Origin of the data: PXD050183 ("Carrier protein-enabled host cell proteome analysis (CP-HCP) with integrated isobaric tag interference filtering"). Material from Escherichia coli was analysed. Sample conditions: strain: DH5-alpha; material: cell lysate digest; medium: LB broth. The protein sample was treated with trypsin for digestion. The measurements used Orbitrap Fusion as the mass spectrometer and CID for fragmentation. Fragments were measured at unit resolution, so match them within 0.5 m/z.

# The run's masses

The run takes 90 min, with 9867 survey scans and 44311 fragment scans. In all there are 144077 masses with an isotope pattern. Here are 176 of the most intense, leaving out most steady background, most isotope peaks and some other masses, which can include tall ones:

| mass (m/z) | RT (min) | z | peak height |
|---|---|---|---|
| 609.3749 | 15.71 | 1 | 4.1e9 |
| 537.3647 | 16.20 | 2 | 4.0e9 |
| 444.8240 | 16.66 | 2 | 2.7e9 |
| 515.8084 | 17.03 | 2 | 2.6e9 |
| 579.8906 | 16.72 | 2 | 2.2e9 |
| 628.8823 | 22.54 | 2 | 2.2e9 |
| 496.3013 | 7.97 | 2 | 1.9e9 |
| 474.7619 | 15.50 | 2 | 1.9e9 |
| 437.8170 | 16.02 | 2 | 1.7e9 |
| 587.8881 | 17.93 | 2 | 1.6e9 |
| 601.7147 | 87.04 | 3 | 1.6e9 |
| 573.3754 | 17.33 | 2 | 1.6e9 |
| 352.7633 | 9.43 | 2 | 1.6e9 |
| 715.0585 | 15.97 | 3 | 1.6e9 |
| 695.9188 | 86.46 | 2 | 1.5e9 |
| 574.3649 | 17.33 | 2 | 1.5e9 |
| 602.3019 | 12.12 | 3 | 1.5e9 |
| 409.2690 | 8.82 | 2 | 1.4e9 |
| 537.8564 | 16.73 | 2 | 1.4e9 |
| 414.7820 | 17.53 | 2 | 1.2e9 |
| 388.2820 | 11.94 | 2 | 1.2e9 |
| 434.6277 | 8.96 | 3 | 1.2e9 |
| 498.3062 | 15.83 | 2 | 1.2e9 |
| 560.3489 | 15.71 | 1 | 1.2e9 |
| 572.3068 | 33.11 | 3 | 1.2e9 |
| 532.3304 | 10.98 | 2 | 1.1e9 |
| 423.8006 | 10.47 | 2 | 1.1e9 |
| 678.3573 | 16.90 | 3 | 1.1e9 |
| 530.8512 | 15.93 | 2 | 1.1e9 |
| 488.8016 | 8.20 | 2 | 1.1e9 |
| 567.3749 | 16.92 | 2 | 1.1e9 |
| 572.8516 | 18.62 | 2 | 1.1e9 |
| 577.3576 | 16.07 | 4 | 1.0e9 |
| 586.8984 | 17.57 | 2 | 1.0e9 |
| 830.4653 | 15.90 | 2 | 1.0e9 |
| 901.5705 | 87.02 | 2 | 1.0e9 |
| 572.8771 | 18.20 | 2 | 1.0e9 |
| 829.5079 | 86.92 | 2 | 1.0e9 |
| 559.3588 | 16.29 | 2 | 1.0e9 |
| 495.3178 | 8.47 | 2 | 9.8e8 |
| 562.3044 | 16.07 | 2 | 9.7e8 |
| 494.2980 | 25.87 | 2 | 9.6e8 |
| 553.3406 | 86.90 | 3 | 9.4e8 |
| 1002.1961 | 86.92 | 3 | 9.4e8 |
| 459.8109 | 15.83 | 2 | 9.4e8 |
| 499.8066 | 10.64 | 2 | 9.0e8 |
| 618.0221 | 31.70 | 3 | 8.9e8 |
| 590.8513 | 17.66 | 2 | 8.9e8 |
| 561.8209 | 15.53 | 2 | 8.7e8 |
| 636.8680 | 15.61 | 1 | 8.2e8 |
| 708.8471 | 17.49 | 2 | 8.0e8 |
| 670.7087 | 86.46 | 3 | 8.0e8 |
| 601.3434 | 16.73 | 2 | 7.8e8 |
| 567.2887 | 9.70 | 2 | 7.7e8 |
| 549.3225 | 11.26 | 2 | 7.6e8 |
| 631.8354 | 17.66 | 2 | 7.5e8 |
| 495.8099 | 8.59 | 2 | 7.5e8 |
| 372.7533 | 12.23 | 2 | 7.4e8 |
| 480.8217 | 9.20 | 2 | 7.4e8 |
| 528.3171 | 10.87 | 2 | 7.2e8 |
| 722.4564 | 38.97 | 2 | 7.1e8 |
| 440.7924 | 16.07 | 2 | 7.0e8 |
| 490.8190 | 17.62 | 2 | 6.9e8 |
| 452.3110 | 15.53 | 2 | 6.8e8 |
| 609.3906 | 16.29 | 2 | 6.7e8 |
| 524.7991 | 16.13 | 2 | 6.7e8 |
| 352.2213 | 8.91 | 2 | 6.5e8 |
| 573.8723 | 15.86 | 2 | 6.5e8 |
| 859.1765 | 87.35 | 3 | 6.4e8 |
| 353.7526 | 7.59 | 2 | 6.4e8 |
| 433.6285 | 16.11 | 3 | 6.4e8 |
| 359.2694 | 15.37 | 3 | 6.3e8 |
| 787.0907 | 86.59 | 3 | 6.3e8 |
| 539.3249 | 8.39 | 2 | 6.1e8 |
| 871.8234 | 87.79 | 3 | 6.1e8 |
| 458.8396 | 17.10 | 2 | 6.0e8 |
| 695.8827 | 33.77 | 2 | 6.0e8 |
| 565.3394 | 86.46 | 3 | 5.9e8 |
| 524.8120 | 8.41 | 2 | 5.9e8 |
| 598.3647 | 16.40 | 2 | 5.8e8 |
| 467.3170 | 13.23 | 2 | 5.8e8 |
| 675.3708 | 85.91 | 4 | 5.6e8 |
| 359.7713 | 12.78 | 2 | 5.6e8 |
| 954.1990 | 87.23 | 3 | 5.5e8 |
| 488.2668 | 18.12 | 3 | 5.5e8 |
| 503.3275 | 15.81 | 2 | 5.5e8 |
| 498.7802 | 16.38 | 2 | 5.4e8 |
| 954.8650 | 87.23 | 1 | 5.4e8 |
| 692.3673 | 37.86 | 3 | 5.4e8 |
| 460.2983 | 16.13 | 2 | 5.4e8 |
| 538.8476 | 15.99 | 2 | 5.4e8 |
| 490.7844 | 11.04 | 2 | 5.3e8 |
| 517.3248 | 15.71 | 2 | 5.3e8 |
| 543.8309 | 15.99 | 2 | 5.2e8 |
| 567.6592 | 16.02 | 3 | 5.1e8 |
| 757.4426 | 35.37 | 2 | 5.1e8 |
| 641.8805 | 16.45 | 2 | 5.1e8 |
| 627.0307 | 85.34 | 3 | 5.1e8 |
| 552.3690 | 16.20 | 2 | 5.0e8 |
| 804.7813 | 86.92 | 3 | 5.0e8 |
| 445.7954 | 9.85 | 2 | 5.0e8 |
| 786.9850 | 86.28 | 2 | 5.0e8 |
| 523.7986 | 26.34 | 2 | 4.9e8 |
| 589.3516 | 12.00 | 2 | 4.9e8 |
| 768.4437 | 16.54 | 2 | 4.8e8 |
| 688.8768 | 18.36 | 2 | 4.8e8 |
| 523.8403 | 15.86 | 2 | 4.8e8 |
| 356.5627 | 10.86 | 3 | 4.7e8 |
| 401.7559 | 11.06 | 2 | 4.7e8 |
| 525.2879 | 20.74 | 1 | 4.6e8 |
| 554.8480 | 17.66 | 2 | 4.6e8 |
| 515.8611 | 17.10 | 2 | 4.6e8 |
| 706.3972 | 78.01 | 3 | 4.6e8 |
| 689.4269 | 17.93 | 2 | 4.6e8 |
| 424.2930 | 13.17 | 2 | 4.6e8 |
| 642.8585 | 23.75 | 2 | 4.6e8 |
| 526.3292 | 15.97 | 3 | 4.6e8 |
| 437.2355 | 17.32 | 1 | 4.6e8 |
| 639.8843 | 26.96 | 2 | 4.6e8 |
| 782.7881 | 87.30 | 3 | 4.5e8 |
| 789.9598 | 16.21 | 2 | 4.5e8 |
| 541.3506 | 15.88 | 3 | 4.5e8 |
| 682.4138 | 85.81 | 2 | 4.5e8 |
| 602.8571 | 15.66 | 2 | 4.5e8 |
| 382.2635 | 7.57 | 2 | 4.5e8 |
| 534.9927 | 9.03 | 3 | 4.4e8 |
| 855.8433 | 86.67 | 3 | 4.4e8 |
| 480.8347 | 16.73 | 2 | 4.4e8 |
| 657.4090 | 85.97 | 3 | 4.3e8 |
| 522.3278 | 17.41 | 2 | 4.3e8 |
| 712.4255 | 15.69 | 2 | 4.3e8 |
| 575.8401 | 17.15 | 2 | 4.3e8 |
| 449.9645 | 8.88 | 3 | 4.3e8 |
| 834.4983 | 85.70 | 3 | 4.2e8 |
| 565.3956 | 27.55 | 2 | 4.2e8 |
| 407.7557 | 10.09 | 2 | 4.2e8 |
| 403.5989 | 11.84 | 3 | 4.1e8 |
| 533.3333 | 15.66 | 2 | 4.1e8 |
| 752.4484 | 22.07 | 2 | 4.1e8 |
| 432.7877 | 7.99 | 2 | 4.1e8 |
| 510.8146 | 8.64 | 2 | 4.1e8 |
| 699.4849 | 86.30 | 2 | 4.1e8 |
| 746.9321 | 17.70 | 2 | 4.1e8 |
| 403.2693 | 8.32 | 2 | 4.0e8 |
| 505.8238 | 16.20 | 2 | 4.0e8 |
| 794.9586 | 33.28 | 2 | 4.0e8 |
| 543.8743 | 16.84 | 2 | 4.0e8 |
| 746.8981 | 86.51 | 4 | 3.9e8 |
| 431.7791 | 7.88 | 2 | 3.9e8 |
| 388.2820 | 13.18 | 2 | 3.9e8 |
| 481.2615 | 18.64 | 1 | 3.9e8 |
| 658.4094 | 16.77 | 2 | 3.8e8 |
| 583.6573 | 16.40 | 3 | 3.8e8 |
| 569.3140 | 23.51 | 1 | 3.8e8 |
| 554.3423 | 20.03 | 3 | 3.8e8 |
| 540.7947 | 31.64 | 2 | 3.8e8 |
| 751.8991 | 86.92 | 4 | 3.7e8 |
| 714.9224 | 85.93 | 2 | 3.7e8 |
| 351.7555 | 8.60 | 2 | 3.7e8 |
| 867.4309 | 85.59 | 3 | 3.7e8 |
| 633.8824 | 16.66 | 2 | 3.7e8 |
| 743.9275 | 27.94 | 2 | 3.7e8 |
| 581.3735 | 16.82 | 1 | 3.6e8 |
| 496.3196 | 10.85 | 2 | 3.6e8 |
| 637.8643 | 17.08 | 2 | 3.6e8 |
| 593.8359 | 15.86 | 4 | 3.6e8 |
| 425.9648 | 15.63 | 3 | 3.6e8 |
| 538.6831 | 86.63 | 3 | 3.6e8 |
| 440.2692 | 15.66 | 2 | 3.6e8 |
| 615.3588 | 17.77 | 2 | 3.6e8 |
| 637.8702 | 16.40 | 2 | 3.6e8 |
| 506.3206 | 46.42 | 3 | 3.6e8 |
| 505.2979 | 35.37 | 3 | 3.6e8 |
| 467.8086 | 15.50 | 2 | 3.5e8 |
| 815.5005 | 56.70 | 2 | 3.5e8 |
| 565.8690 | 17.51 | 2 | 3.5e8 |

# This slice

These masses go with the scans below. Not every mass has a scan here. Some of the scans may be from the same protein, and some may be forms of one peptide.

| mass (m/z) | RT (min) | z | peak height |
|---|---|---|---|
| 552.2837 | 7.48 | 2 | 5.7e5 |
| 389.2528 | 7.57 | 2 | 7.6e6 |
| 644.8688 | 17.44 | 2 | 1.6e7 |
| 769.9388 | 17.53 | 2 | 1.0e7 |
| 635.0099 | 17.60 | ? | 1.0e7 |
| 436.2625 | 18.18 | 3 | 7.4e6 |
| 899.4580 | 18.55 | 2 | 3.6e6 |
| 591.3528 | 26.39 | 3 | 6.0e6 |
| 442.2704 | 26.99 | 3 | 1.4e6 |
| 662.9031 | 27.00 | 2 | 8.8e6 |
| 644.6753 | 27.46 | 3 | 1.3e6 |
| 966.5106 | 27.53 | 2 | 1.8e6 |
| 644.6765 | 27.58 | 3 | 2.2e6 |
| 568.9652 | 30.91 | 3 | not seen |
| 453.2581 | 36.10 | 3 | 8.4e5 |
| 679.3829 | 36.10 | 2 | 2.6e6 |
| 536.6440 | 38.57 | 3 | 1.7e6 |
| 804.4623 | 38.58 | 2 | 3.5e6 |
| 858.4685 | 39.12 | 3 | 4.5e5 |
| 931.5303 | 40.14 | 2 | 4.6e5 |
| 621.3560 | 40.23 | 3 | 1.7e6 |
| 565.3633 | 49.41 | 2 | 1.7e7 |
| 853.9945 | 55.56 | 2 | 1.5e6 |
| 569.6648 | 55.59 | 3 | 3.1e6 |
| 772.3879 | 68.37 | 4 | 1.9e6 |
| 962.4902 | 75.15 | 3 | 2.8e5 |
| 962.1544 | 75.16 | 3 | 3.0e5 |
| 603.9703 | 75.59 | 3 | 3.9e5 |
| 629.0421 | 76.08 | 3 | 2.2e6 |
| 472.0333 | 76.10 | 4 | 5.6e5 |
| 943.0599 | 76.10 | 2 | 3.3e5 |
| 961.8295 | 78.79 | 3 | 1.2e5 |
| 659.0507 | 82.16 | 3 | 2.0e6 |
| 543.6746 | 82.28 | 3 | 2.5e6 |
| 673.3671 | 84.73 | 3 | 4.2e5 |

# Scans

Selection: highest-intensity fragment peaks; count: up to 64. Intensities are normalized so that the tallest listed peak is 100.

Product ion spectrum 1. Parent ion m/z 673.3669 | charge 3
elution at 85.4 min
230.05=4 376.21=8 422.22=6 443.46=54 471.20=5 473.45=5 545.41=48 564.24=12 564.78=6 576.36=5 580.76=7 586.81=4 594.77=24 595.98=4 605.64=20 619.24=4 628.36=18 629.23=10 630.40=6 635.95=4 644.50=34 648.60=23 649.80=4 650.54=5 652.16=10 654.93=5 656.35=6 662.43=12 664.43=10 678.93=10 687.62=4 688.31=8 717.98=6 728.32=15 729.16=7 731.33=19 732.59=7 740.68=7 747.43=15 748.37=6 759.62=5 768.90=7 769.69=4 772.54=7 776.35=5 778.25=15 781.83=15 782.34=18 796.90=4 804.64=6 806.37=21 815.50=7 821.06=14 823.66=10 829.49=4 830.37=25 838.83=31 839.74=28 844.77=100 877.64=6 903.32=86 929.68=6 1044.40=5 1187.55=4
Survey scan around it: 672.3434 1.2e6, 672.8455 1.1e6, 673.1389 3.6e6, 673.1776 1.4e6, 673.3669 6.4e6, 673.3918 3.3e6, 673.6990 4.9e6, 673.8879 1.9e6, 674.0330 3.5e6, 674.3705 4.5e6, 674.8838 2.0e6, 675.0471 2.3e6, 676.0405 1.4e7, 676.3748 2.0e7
Peptide: [TMT6plex]-TVLHYMDVVSVPLC[Carbamidomethyl]R [0.99]
Source protein: N-acetylneuraminate lyase (nanA, P0A6L5)
Fragment annotation: 731.33: y6; 830.37: y7 +V; 929.68: y8 +V; 844.77: y14++; 594.77: b8++; 662.43: b4-H2O; 678.93: b10-H2O++; 545.41: y4 or b7++; 644.50: y5 or b9++

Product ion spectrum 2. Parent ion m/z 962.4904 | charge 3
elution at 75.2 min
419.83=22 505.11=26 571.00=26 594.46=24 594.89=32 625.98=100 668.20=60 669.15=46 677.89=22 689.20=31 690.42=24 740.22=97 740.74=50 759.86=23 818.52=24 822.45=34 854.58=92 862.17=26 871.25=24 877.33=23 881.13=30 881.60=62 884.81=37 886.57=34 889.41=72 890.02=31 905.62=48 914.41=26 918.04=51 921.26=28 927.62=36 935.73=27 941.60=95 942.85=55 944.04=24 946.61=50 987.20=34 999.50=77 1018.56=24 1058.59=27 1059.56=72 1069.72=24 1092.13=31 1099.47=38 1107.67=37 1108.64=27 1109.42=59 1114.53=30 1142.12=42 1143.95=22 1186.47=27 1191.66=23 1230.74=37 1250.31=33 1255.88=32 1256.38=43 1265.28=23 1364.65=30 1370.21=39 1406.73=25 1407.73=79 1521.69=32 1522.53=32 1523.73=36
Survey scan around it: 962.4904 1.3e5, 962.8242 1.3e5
Peptide: unassigned

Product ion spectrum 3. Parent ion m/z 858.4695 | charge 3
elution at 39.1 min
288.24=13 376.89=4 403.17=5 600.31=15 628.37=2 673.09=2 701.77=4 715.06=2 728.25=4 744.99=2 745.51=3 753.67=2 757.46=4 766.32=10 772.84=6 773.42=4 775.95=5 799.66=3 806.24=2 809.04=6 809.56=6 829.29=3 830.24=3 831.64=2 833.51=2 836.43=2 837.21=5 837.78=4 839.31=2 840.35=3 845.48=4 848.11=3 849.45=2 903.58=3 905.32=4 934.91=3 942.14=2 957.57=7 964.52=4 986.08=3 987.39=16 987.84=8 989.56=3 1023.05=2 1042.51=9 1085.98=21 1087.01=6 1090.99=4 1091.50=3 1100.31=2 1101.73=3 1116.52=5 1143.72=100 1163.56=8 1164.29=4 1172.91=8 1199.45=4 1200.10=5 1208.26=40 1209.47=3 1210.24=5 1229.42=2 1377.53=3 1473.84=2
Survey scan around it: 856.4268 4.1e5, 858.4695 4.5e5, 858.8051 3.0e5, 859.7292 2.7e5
Peptide: [TMT6plex]-AALDAGATEAEMK[TMT6plex]PIQDDIR [0.99]
Source protein: Cytochrome c-552 (nrfA, P0ABL0)
Fragment annotation: 288.24: y2 +IR; 403.17: y3 +D; 1473.84: y10; 772.84: y11++ +A; 987.39: y16++; 1101.73: y18++ +LD; 600.31: b4; 964.52: b15++; 1085.98: b17++ +QD; 1143.72: b18++ +D; 1200.10: b19++ +I

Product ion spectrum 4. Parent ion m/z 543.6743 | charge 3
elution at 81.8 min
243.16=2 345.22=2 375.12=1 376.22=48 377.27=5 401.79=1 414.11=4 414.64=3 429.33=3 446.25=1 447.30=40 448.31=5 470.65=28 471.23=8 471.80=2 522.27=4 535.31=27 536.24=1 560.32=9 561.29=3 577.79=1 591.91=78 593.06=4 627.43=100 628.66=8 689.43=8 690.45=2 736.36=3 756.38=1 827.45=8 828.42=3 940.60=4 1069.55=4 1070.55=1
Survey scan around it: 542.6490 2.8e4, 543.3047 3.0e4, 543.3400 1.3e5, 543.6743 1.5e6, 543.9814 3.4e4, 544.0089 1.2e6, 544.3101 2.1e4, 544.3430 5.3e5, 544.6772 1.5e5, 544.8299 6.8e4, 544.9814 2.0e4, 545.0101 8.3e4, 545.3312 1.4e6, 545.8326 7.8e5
Peptide: [TMT6plex]-VAINEAIELAK[TMT6plex] [0.99]
Source protein: Transcription antitermination protein NusB (nusB, P0A782)
Fragment annotation: 376.22: y1 +K[TMT6plex]; 447.30: y2 +A; 560.32: y3 +L; 689.43: y4 +E; 345.22: y4++; 756.38: b5; 827.45: b6 +A; 414.11: b6++; 940.60: b7 +I; 470.65: b7++; 1069.55: b8 +E; 535.31: b8++; 591.91: b9++ +L; 429.33: y2-H2O; 627.43: b4 or b10++; 377.27: y1 isotope; 448.31: y2 isotope; 561.29: y3 isotope; 690.45: y4 isotope; 828.42: b6 isotope; 1070.55: b8 isotope

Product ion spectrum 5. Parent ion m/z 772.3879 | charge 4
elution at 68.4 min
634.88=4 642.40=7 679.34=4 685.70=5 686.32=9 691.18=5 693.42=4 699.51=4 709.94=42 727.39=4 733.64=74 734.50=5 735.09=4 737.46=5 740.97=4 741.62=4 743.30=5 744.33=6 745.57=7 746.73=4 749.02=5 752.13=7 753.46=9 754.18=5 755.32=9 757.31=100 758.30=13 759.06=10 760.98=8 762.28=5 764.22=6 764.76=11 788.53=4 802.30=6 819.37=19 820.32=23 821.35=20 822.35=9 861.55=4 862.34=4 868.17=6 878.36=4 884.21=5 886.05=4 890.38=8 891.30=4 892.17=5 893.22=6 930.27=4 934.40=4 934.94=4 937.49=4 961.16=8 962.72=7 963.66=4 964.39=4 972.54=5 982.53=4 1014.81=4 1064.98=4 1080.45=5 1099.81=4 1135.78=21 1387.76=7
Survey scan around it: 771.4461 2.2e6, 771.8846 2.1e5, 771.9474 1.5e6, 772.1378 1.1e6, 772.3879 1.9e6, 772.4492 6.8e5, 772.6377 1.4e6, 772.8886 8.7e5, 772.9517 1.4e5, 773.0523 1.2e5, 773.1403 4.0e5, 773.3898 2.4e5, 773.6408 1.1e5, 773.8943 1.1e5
Peptide: not identified

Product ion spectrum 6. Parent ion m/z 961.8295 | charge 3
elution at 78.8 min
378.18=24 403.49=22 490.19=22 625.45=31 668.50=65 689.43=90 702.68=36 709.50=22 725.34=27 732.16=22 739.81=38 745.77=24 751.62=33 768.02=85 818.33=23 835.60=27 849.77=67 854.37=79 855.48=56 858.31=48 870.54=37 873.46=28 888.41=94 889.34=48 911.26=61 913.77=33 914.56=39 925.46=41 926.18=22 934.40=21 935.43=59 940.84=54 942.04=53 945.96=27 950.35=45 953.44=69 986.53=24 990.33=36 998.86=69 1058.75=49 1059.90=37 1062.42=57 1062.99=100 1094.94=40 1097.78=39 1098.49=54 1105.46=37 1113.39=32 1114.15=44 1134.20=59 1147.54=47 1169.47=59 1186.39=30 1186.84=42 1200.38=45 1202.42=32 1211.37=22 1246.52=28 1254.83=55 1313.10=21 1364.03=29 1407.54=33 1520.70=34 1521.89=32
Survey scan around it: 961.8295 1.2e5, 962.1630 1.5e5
Peptide: [TMT6plex]-YC[Carbamidomethyl]DSVVC[Carbamidomethyl]HINGYQGIQAALEK[TMT6plex] [0.99]
Source protein: NADH-quinone oxidoreductase subunit E (nuoE, P0AFD1)
Fragment annotation: 689.43: y4; 888.41: y6 +QA; 1058.75: y8 +GI; 1186.84: y9 +Q; 1520.70: y12 +NGY; 1246.52: y20++; 378.18: b4++; 854.37: b5 +V; 953.44: b6 +V; 1113.39: b7 +C[Carbamidomethyl]; 768.02: b11++; 849.77: b12++ +Y; 913.77: b13++ +Q; 998.86: b15++ +GI; 1062.99: b16++ +Q; 1098.49: b17++ +A; 1254.83: b20++ +ALE; 739.81: b10++ or y18+++; 889.34: y6 isotope; 1059.90: y8 isotope; 1521.89: y12 isotope

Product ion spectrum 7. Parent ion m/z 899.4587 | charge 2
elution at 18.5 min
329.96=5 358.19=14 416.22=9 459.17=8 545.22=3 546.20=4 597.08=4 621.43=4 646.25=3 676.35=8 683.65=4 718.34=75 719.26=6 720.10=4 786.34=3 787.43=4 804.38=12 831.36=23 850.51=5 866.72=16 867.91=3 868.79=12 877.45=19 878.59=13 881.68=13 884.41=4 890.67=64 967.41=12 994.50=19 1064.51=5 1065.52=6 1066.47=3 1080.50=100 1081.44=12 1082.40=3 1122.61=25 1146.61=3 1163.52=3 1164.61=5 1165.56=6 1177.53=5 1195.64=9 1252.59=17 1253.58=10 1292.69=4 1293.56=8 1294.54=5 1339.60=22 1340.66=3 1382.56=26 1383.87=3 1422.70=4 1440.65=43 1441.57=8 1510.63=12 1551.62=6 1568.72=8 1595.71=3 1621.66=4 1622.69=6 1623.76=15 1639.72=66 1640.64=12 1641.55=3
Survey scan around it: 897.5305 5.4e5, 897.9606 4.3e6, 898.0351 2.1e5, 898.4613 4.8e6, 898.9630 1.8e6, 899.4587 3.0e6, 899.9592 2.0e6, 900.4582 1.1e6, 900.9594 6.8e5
Peptide: [TMT6plex]-QTSGDLYQMEQIR [0.99]
Source protein: N-acetylneuraminate lyase (nanA, P0A6L5)
Fragment annotation: 416.22: y3 +QIR; 545.22: y4 +E; 676.35: y5 +M; 804.38: y6 +Q; 967.41: y7 +Y; 1080.50: y8 +L; 1195.64: y9 +D; 1252.59: y10 +G; 1339.60: y11 +S; 1440.65: y12 +T; 358.19: b1 +[TMT6plex]-Q; 459.17: b2 +T; 546.20: b3 +S; 718.34: b5 +GD; 831.36: b6 +L; 994.50: b7 +Y; 1122.61: b8 +Q; 1253.58: b9 +M; 1382.56: b10 +E; 1510.63: b11 +Q; 1623.76: b12 +I; 786.34: y6-H2O; 787.43: y6-NH3; 1177.53: y9-H2O; 1422.70: y12-H2O; 1595.71: a12; 890.67: precursor-H2O++; 719.26: b5 isotope; 1081.44: y8 isotope; 1340.66: y11 isotope; 1441.57: y12 isotope

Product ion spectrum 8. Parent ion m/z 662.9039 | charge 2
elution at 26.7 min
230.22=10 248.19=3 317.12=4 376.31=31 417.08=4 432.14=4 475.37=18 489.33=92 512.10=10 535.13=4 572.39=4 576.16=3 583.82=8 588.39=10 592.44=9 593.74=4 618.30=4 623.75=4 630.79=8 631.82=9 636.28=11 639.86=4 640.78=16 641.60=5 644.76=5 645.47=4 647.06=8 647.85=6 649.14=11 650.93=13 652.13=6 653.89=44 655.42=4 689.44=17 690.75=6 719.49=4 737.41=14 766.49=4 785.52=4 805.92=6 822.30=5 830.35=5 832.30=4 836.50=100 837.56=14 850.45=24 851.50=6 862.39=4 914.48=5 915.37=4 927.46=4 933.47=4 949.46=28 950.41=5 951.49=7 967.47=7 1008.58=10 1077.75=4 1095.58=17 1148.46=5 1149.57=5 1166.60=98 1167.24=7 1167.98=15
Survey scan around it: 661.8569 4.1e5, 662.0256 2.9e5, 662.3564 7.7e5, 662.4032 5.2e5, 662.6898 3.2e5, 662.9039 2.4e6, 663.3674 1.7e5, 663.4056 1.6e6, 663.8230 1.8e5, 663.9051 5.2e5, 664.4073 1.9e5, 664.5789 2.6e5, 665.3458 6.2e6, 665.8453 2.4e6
Peptide: [TMT6plex]-SGDFTLVK[TMT6plex] [0.99]
Source protein: Probable ATP-dependent transporter SufC (sufC, P77499)
Fragment annotation: 376.31: y1 +K[TMT6plex]; 475.37: y2 +V; 588.39: y3 +L; 689.44: y4 +T; 836.50: y5 +F; 951.49: y6 +D; 1008.58: y7 +G; 317.12: b1 +[TMT6plex]-S; 489.33: b3 +GD; 636.28: b4 +F; 737.41: b5 +T; 850.45: b6 +L; 949.46: b7 +V; 933.47: y6-H2O; 618.30: b4-H2O; 719.49: b5-H2O; 653.89: precursor-H2O++; 837.56: y5 isotope; 851.50: b6 isotope; 950.41: b7 isotope

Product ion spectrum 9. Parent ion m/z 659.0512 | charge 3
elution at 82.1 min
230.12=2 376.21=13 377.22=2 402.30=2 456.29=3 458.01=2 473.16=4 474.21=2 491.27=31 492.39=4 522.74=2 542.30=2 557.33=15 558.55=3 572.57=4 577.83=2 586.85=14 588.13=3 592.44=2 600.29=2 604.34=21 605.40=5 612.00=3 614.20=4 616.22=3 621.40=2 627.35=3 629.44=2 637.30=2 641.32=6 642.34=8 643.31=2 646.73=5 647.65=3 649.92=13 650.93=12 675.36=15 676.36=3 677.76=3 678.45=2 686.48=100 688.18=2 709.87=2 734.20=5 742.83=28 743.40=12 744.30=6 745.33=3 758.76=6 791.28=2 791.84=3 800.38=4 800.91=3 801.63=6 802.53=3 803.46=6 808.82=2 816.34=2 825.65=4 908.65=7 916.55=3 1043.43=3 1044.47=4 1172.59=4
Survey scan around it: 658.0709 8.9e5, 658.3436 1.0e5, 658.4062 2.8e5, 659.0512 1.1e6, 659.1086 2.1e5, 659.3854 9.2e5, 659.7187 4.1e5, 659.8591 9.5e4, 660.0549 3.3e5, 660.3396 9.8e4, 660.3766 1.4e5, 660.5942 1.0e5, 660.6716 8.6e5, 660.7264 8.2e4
Peptide: [TMT6plex]-LLTPFDQQQALDK[TMT6plex] [0.99]
Source protein: N-acetylneuraminate lyase (nanA, P0A6L5)
Fragment annotation: 376.21: y1 +K[TMT6plex]; 491.27: y2 +D; 604.34: y3 +L; 675.36: y4 +A; 803.46: y5 +Q; 709.87: y10++; 456.29: b2 +[TMT6plex]-LL; 557.33: b3 +T; 916.55: b6 +PFD; 1044.47: b7 +Q; 522.74: b7++; 1172.59: b8 +Q; 586.85: b8++; 686.48: b10++ +QA; 742.83: b11++ +L; 800.38: b12++ +D; 377.22: y1 isotope; 492.39: y2 isotope; 605.40: y3 isotope; 676.36: y4 isotope

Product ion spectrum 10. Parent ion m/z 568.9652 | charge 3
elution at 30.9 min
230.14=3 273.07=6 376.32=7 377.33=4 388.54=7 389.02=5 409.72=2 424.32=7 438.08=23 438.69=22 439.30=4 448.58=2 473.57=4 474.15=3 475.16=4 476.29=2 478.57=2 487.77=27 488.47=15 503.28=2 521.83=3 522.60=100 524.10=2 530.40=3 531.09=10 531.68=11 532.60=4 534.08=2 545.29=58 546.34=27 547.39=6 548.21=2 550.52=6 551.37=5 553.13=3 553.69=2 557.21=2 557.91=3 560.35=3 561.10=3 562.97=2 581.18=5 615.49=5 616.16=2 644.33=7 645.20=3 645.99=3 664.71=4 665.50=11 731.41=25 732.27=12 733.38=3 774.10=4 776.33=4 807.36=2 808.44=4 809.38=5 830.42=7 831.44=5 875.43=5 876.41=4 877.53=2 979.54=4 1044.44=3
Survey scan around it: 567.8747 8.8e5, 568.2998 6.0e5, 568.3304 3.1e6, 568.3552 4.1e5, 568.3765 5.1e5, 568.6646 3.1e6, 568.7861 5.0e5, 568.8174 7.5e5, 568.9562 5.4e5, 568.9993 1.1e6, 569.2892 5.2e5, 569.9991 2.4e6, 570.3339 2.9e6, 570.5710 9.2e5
Relative to scan 1, the neutral mass is about 313.21 Da lighter. Recurring here: that scan's y6 and y7. Moved by the same mass, divided by the ion's charge: scan 1's b8++ to 438.08 (b5++ here).
Peptide: [TMT6plex]-HYMDVVSVPLC[Carbamidomethyl]R [0.99]
Source protein: N-acetylneuraminate lyase (nanA, P0A6L5)
Fragment annotation: 545.29: y4; 644.33: y5 +V; 731.41: y6 +S; 830.42: y7 +V; 522.60: y9++ +DV; 530.40: b2 +[TMT6plex]-HY; 776.33: b4 +MD; 875.43: b5 +V; 438.08: b5++; 487.77: b6++ +V; 531.68: b7++ +S; 546.34: y4 isotope; 645.20: y5 isotope; 732.27: y6 isotope; 831.44: y7 isotope; 876.41: b5 isotope

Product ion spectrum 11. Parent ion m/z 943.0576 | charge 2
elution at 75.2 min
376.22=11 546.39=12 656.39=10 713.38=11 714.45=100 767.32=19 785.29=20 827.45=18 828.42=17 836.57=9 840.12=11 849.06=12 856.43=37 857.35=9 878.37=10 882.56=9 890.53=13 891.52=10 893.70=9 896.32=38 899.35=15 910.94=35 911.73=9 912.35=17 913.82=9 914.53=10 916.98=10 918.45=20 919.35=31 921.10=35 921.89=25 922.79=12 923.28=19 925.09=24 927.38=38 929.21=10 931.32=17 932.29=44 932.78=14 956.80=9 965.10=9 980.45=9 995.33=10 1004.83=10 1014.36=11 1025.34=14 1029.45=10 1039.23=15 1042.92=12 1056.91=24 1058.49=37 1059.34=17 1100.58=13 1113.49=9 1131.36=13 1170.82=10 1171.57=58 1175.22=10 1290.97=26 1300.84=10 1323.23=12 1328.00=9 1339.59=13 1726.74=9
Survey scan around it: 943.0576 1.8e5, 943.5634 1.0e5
Peptide: [TMT6plex]-GAVGAAEAAMIPAGLK[TMT6plex] [0.99]
Source protein: Hexuronate transporter (exuT, P0AA79)
Fragment annotation: 376.22: y1 +K[TMT6plex]; 546.39: y3 +GL; 714.45: y5 +PA; 827.45: y6 +I; 1029.45: y8 +AM; 1100.58: y9 +A; 1300.84: y11 +AE; 656.39: b6; 785.29: b7 +E; 856.43: b8 +A; 927.38: b9 +A; 1058.49: b10 +M; 1171.57: b11 +I; 1339.59: b13 +PA; 767.32: b7-H2O; 857.35: b8 isotope; 1059.34: b10 isotope

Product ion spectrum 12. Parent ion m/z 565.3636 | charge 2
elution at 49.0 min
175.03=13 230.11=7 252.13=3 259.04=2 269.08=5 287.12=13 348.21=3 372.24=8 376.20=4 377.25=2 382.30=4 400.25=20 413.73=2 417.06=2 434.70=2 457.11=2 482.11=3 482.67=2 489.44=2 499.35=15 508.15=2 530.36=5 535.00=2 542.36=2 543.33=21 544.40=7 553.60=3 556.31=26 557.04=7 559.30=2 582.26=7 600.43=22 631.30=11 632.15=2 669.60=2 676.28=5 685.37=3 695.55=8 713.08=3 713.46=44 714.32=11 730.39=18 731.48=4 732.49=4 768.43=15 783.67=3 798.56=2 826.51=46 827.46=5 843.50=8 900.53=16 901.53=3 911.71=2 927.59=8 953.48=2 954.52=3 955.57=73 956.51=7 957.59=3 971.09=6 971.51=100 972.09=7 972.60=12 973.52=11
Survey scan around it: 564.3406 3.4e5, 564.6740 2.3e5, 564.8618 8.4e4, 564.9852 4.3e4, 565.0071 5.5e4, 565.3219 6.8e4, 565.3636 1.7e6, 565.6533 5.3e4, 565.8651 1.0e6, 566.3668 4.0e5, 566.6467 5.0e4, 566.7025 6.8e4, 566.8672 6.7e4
Peptide: [TMT6plex]-GIVTLLER [0.99]
Source protein: Bifunctional protein FolD (folD, Q8XCT6)
Fragment annotation: 175.03: y1 +R; 530.36: y4 +LLE; 631.30: y5 +T; 730.39: y6 +V; 843.50: y7 +I; 287.12: b1 +[TMT6plex]-G; 400.25: b2 +I; 499.35: b3 +V; 600.43: b4 +T; 713.46: b5 +L; 826.51: b6 +L; 955.57: b7 +E; 382.30: b2-H2O; 582.26: b4-H2O; 695.55: b5-H2O; 372.24: a2; 798.56: a6; 927.59: a7; 556.31: precursor-H2O++; 632.15: y5 isotope; 714.32: b5 isotope; 731.48: y6 isotope; 827.46: b6 isotope; 956.51: b7 isotope

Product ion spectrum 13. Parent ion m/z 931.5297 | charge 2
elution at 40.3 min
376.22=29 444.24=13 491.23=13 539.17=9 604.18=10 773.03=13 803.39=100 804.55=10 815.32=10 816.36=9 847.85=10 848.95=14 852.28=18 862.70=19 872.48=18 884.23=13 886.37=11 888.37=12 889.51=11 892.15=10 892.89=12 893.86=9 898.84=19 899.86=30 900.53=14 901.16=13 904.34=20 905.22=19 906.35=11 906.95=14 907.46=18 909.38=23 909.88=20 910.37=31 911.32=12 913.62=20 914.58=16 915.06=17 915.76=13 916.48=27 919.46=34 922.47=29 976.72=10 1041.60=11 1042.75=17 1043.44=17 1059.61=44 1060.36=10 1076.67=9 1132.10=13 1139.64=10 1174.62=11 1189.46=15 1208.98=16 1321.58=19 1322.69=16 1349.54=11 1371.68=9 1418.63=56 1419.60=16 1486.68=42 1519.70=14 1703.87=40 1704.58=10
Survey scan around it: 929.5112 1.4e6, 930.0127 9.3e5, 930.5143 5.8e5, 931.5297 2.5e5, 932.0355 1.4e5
Relative to scan 9, this peptide measures about 113.09 Da lighter. The peaks in common include that scan's y1, y2 and y3. Shifted by that mass: scan 9's b3 to 444.24 (b2 here).
Peptide: [TMT6plex]-LTPFDQQQALDK[TMT6plex] [0.99]
Source protein: N-acetylneuraminate lyase (nanA, P0A6L5)
Fragment annotation: 376.22: y1 +K[TMT6plex]; 491.23: y2 +D; 604.18: y3 +L; 1059.61: y7; 1174.62: y8 +D; 1321.58: y9 +F; 1418.63: y10 +P; 1519.70: y11 +T; 444.24: b2 +[TMT6plex]-LT; 1371.68: b10; 1486.68: b11 +D; 803.39: y5 or b5; 922.47: precursor-H2O++; 1322.69: y9 isotope; 1419.60: y10 isotope

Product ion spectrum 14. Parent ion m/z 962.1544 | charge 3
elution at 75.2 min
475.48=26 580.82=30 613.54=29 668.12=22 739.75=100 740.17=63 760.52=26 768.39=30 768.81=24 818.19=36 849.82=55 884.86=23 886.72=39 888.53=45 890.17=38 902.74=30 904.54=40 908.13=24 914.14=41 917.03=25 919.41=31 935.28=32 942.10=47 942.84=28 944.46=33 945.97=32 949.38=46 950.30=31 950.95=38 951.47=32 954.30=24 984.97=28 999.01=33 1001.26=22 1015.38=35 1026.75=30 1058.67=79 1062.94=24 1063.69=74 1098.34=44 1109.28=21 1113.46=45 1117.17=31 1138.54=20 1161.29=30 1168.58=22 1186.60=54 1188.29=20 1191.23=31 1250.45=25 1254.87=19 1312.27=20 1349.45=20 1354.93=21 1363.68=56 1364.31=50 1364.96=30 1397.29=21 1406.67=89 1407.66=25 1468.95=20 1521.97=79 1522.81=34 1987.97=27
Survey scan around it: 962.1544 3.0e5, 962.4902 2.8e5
Compared with scan 6, the neutral mass is about 0.97 Da heavier. Recurring here: that scan's b13++, b15++, b16++, b17++, b20++, y6, y8 and y9.
Peptide: [TMT6plex]-YC[Carbamidomethyl]DSVVC[Carbamidomethyl]HIN[Deamidated]GYQGIQAALEK[TMT6plex] [0.95]
Source protein: NADH-quinone oxidoreductase subunit E (nuoE, P0AFD1)
Fragment annotation: 760.52: y5; 888.53: y6 +Q; 1058.67: y8 +GI; 1186.60: y9 +Q; 1406.67: y11 +GY; 1521.97: y12 +N[Deamidated]; 818.19: y13++ +I; 886.72: y14++ +H; 1109.28: y18++; 668.12: b3 +[TMT6plex]-YC[Carbamidomethyl]D; 1113.46: b7; 1250.45: b8 +H; 1363.68: b9 +I; 740.17: b10++ +N[Deamidated]; 768.39: b11++ +G; 849.82: b12++ +Y; 914.14: b13++ +Q; 942.84: b14++ +G; 999.01: b15++ +I; 1062.94: b16++ +Q; 1098.34: b17++ +A; 1254.87: b20++ +ALE; 1168.58: y9-H2O; 1407.66: y11 isotope; 1522.81: y12 isotope

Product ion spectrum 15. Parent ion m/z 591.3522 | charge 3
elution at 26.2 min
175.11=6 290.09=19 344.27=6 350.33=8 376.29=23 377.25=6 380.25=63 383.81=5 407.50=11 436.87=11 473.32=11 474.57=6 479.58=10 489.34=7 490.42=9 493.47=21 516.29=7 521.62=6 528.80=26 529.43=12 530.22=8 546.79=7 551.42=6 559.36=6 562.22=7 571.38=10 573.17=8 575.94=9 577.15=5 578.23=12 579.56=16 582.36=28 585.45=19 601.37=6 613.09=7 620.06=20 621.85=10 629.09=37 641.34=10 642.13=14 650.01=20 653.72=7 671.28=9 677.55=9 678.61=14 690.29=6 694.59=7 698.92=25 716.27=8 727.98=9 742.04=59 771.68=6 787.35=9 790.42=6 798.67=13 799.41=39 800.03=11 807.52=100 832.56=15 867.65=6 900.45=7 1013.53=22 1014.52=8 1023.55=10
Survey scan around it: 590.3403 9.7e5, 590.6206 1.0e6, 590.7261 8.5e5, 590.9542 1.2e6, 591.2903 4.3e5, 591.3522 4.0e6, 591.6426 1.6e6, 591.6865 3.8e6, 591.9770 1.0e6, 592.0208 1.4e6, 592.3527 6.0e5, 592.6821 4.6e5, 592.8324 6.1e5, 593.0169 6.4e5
Peptide: [TMT6plex]-GK[TMT6plex]DLLALSPEDR [0.99]
Source protein: Probable ATP-dependent transporter SufC (sufC, P77499)
Fragment annotation: 175.11: y1 +R; 290.09: y2 +D; 516.29: y4 +PE; 716.27: y6 +LS; 787.35: y7 +A; 900.45: y8 +L; 1013.53: y9 +L; 380.25: b3++ +[TMT6plex]-GK[TMT6plex]D; 436.87: b4++ +L; 493.47: b5++ +L; 528.80: b6++ +A; 629.09: b8++ +LS; 677.55: b9++ +P; 742.04: b10++ +E; 799.41: b11++ +D; 620.06: b8-H2O++; 1014.52: y9 isotope

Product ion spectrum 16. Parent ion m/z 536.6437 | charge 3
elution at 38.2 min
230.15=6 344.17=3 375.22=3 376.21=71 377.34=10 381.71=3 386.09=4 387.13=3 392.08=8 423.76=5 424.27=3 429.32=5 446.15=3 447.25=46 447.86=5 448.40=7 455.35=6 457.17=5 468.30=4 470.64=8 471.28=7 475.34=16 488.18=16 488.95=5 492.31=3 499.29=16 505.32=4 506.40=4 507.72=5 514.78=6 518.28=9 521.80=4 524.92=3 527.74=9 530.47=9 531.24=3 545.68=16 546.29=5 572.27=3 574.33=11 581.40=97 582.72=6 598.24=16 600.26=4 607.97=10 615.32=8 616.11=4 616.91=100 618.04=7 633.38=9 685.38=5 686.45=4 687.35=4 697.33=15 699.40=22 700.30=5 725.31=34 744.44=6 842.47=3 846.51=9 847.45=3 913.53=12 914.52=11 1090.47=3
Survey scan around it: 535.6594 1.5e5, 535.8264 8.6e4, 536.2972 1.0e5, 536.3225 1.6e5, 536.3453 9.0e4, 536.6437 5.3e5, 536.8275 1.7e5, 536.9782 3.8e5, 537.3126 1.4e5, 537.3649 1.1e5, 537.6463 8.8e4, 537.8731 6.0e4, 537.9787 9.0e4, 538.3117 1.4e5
Peptide: [TMT6plex]-VGDVVFEDAAK[TMT6plex] [0.99]
Source protein: Bifunctional protein FolD (folD, Q8XCT6)
Fragment annotation: 376.21: y1 +K[TMT6plex]; 447.25: y2 +A; 518.28: y3 +A; 633.38: y4 +D; 381.71: y5++ +E; 455.35: y6++ +F; 600.26: b4; 699.40: b5 +V; 846.51: b6 +F; 423.76: b6++; 488.18: b7++ +E; 581.40: b9++ +DA; 616.91: b10++ +A; 429.32: y2-H2O; 615.32: y4-H2O; 607.97: b10-H2O++; 377.34: y1 isotope; 700.30: b5 isotope; 847.45: b6 isotope

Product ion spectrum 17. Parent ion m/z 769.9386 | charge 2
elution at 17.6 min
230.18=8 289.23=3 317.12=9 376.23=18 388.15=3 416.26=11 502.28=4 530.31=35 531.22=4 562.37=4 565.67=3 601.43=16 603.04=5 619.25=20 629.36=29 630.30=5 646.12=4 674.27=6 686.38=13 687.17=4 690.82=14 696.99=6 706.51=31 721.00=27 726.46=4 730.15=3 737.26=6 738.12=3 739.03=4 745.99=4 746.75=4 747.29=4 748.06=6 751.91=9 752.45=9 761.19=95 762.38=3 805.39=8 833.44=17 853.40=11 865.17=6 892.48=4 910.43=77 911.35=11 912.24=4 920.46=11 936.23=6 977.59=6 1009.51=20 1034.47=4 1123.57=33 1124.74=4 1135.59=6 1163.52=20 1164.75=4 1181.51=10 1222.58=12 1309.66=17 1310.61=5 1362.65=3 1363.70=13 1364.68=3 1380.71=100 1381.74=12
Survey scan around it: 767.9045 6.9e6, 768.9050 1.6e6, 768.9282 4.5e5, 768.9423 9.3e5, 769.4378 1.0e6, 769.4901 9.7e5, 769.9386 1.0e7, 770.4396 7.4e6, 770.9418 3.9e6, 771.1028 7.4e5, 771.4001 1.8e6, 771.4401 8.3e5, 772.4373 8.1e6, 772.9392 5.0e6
Peptide: [TMT6plex]-SVNVGFSGGEK[TMT6plex] [0.99]
Source protein: Probable ATP-dependent transporter SufC (sufC, P77499)
Fragment annotation: 376.23: y1 +K[TMT6plex]; 619.25: y4 +GGE; 706.51: y5 +S; 853.40: y6 +F; 910.43: y7 +G; 1009.51: y8 +V; 1123.57: y9 +N; 1222.58: y10 +V; 317.12: b1 +[TMT6plex]-S; 416.26: b2 +V; 530.31: b3 +N; 629.36: b4 +V; 686.38: b5 +G; 833.44: b6 +F; 920.46: b7 +S; 977.59: b8 +G; 1034.47: b9 +G; 1163.52: b10 +E; 289.23: a1; 388.15: a2; 502.28: a3; 601.43: a4; 805.39: a6; 1135.59: a10; 761.19: precursor-H2O++; 531.22: b3 isotope; 630.30: b4 isotope; 911.35: y7 isotope; 1124.74: y9 isotope

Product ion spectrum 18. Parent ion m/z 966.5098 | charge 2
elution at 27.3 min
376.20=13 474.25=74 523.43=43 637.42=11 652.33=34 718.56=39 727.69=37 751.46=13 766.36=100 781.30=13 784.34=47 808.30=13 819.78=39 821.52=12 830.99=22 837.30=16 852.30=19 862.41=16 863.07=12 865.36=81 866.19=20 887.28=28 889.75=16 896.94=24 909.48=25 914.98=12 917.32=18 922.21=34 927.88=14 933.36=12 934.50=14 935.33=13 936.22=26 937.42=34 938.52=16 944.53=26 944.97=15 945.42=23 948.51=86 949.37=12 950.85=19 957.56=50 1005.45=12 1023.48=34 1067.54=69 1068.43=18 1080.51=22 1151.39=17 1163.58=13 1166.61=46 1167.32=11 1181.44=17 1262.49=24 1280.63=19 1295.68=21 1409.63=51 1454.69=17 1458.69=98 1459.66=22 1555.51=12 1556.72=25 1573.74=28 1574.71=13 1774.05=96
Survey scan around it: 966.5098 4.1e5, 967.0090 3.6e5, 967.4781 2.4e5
Peptide: [TMT6plex]-EDYEVTGGTVEFK[TMT6plex] [0.99]
Source protein: Probable ATP-dependent transporter SufC (sufC, P77499)
Fragment annotation: 376.20: y1 +K[TMT6plex]; 523.43: y2 +F; 652.33: y3 +E; 751.46: y4 +V; 909.48: y6 +GT; 1067.54: y8 +TG; 1166.61: y9 +V; 1295.68: y10 +E; 1458.69: y11 +Y; 1573.74: y12 +D; 474.25: b2 +[TMT6plex]-ED; 766.36: b4 +YE; 865.36: b5 +V; 1023.48: b7 +TG; 1080.51: b8 +G; 1181.44: b9 +T; 1280.63: b10 +V; 1409.63: b11 +E; 1556.72: b12 +F; 1005.45: b7-H2O; 1163.58: b9-H2O; 1262.49: b10-H2O; 837.30: a5; 948.51: b6-H2O or y7-H2O; 957.56: precursor-H2O++; 866.19: b5 isotope; 1068.43: y8 isotope; 1459.66: y11 isotope; 1574.71: y12 isotope

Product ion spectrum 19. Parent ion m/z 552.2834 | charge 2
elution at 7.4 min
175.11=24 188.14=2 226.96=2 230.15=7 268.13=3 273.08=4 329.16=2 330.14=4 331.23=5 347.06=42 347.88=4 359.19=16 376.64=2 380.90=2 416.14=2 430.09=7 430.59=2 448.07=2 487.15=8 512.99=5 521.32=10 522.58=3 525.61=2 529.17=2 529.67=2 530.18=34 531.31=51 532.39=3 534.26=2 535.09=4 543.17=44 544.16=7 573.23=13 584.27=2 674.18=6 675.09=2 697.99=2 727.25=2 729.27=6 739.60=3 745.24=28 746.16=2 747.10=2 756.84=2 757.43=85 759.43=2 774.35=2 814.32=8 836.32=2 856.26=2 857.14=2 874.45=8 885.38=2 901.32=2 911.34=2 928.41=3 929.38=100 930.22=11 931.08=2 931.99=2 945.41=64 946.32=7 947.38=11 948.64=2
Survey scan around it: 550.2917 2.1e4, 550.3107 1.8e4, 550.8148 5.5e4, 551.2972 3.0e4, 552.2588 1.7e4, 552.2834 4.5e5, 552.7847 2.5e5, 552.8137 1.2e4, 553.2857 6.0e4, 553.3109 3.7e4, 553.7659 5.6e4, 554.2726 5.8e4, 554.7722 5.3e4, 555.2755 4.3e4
Peptide: [TMT6plex]-EATPEGDR [0.99]
Source protein: Molybdopterin synthase catalytic subunit (moaE, P30749)
Fragment annotation: 175.11: y1 +R; 347.06: y3 +GD; 573.23: y5 +PE; 674.18: y6 +T; 745.24: y7 +A; 359.19: b1 +[TMT6plex]-E; 430.09: b2 +A; 531.31: b3 +T; 757.43: b5 +PE; 814.32: b6 +G; 929.38: b7 +D; 273.08: y2-NH3; 330.14: y3-NH3; 911.34: b7-H2O; 331.23: a1; 543.17: precursor-H2O++; 532.39: b3 isotope; 675.09: y6 isotope; 746.16: y7 isotope; 930.22: b7 isotope

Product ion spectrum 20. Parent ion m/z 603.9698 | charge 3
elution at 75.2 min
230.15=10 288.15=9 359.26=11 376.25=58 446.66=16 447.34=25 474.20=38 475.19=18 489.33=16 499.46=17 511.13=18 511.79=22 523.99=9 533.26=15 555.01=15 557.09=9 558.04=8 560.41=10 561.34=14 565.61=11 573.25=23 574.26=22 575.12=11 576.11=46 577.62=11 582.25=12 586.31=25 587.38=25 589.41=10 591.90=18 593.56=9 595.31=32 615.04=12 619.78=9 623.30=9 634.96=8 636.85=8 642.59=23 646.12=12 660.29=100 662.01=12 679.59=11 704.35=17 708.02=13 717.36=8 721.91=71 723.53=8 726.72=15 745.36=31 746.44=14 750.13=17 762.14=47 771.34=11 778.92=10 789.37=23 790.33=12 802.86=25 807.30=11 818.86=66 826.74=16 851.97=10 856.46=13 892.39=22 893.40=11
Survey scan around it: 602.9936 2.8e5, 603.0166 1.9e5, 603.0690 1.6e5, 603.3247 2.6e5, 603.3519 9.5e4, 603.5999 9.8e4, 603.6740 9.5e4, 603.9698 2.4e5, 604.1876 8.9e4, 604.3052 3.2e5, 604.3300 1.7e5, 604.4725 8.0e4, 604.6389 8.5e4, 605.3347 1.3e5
Peptide: [TMT6plex]-MSPEAFEESVDAIR [0.99]
Source protein: Uncharacterized protein YecA (yecA, P0AD05)
Fragment annotation: 288.15: y2 +IR; 359.26: y3 +A; 474.20: y4 +D; 573.25: y5 +V; 660.29: y6 +S; 789.37: y7 +E; 533.26: y9++ +FE; 745.36: b5; 892.39: b6 +F; 511.13: b7++ +E; 576.11: b8++ +E; 762.14: b12++; 818.86: b13++ +I; 717.36: a5 or b11-H2O++; 746.44: b5 isotope; 790.33: y7 isotope; 893.40: b6 isotope

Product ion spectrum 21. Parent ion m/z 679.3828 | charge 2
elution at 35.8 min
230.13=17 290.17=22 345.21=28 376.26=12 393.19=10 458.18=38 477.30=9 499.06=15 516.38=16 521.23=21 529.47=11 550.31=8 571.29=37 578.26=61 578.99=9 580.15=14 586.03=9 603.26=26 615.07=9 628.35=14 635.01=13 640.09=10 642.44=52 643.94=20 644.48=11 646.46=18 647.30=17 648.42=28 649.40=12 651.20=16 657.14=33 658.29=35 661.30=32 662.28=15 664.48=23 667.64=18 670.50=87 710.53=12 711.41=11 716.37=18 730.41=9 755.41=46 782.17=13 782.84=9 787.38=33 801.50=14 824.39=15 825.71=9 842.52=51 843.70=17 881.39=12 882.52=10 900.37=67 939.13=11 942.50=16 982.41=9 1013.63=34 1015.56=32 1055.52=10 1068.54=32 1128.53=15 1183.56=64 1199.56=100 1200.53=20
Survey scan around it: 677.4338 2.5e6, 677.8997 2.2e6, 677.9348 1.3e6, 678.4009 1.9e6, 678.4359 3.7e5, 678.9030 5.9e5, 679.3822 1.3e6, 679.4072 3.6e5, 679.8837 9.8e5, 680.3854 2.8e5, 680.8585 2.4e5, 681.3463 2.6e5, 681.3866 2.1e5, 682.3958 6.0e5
Compared with scan 15, this peptide measures about 414.28 Da lighter. The peaks in common include that scan's y2, y4, y6, y7, y8 and y9.
Peptide: [TMT6plex]-DLLALSPEDR [0.99]
Source protein: Probable ATP-dependent transporter SufC (sufC, P77499)
Fragment annotation: 290.17: y2 +DR; 516.38: y4 +PE; 603.26: y5 +S; 716.37: y6 +L; 787.38: y7 +A; 900.37: y8 +L; 1013.63: y9 +L; 345.21: b1 +[TMT6plex]-D; 458.18: b2 +L; 571.29: b3 +L; 642.44: b4 +A; 755.41: b5 +L; 842.52: b6 +S; 1068.54: b8 +PE; 1183.56: b9 +D; 824.39: b6-H2O; 670.50: precursor-H2O++; 843.70: b6 isotope

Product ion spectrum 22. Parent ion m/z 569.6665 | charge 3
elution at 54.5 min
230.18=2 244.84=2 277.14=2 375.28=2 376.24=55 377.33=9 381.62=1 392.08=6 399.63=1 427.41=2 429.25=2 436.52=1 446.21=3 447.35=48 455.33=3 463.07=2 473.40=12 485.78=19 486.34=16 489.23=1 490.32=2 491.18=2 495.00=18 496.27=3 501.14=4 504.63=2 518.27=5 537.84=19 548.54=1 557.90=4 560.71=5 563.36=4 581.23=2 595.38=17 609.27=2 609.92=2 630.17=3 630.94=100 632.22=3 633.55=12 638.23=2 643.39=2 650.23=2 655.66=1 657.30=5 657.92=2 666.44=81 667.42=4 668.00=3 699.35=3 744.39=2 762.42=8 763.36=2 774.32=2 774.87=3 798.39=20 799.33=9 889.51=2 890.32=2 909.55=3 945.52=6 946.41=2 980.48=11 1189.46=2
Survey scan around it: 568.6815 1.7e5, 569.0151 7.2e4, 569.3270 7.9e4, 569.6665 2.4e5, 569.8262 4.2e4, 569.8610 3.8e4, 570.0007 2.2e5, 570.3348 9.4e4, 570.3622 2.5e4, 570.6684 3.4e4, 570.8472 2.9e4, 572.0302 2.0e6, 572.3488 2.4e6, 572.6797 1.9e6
Against scan 16, the neutral mass is about 99.07 Da heavier. Recurring here: scan 16's y1, y2, y3, y4 and y6++. Shifted by that mass, divided by the ion's charge: scan 16's b4 to 699.35 (b5 here), b5 to 798.39 (b6 here), b6 to 945.52 (b7 here), b6++ to 473.40 (b7++ here), b7++ to 537.84 (b8++ here).
Peptide: [TMT6plex]-VVGDVVFEDAAK[TMT6plex] [0.99]
Source protein: Bifunctional protein FolD (folD, Q8XCT6)
Fragment annotation: 376.24: y1 +K[TMT6plex]; 447.35: y2 +A; 518.27: y3 +A; 633.55: y4 +D; 762.42: y5 +E; 909.55: y6 +F; 455.33: y6++; 699.35: b5; 798.39: b6 +V; 945.52: b7 +F; 473.40: b7++; 537.84: b8++ +E; 595.38: b9++ +D; 630.94: b10++ +A; 666.44: b11++ +A; 744.39: y5-H2O; 657.30: b11-H2O++; 377.33: y1 isotope; 763.36: y5 isotope; 799.33: b6 isotope; 946.41: b7 isotope

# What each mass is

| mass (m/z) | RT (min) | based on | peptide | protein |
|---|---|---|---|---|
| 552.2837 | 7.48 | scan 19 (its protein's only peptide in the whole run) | [TMT6plex]-EATPEGDR | moaE (rests on one peptide) |
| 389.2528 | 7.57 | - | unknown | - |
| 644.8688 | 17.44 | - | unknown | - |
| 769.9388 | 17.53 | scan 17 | [TMT6plex]-SVNVGFSGGEK[TMT6plex] | sufC |
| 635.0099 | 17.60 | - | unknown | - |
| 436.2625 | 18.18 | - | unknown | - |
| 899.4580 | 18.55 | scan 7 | [TMT6plex]-QTSGDLYQMEQIR | nanA |
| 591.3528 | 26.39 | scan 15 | [TMT6plex]-GK[TMT6plex]DLLALSPEDR | sufC |
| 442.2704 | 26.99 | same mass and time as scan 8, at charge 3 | [TMT6plex]-SGDFTLVK[TMT6plex] | sufC |
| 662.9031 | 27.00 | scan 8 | [TMT6plex]-SGDFTLVK[TMT6plex] | sufC |
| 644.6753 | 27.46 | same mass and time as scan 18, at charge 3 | [TMT6plex]-EDYEVTGGTVEFK[TMT6plex] | sufC |
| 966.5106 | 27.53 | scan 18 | [TMT6plex]-EDYEVTGGTVEFK[TMT6plex] | sufC |
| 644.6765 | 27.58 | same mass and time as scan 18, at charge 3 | [TMT6plex]-EDYEVTGGTVEFK[TMT6plex] | sufC |
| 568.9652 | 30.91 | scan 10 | [TMT6plex]-HYMDVVSVPLC[Carbamidomethyl]R | nanA |
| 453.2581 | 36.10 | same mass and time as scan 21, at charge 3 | [TMT6plex]-DLLALSPEDR | sufC |
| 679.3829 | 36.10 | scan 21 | [TMT6plex]-DLLALSPEDR | sufC |
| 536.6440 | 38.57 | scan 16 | [TMT6plex]-VGDVVFEDAAK[TMT6plex] | folD |
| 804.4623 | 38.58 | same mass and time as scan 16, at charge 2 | [TMT6plex]-VGDVVFEDAAK[TMT6plex] | folD |
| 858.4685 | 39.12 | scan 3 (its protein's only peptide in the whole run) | [TMT6plex]-AALDAGATEAEMK[TMT6plex]PIQDDIR | nrfA (rests on one peptide) |
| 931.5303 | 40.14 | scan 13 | [TMT6plex]-LTPFDQQQALDK[TMT6plex] | nanA |
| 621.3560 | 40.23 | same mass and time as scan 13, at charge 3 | [TMT6plex]-LTPFDQQQALDK[TMT6plex] | nanA |
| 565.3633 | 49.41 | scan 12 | [TMT6plex]-GIVTLLER | folD |
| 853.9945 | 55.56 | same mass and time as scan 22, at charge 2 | [TMT6plex]-VVGDVVFEDAAK[TMT6plex] | folD |
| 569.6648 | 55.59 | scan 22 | [TMT6plex]-VVGDVVFEDAAK[TMT6plex] | folD |
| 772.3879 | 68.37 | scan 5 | unknown | - |
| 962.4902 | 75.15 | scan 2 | unknown | - |
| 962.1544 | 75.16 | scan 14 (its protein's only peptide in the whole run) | [TMT6plex]-YC[Carbamidomethyl]DSVVC[Carbamidomethyl]HIN[Deamidated]GYQGIQAALEK[TMT6plex] | nuoE (rests on one peptide) |
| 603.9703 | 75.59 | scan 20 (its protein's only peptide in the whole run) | [TMT6plex]-MSPEAFEESVDAIR | yecA (rests on one peptide) |
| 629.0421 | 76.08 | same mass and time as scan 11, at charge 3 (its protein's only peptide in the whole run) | [TMT6plex]-GAVGAAEAAMIPAGLK[TMT6plex] | exuT (rests on one peptide) |
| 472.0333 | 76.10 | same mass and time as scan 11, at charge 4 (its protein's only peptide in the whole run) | [TMT6plex]-GAVGAAEAAMIPAGLK[TMT6plex] | exuT (rests on one peptide) |
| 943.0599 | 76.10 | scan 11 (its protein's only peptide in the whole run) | [TMT6plex]-GAVGAAEAAMIPAGLK[TMT6plex] | exuT (rests on one peptide) |
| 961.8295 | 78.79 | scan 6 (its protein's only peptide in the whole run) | [TMT6plex]-YC[Carbamidomethyl]DSVVC[Carbamidomethyl]HINGYQGIQAALEK[TMT6plex] | nuoE (rests on one peptide) |
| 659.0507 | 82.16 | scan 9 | [TMT6plex]-LLTPFDQQQALDK[TMT6plex] | nanA |
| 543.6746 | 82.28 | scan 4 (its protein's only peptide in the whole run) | [TMT6plex]-VAINEAIELAK[TMT6plex] | nusB (rests on one peptide) |
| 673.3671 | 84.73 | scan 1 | [TMT6plex]-TVLHYMDVVSVPLC[Carbamidomethyl]R | nanA |

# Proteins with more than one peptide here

- Scans 1, 7, 9, 10 and 13: 5 peptides of N-acetylneuraminate lyase (nanA, P0A6L5). These scans cover residues 12-24, 166-178 and 257-271 of its 297 residues.
- Scans 8, 15, 17, 18 and 21: 5 peptides of Probable ATP-dependent transporter SufC (sufC, P77499). These scans cover residues 51-75, 141-151 and 227-234 of its 248 residues.
- Scans 12, 16 and 22: 3 peptides of Bifunctional protein FolD (folD, Q8XCT6). These scans cover residues 145-152 and 240-251 of its 288 residues.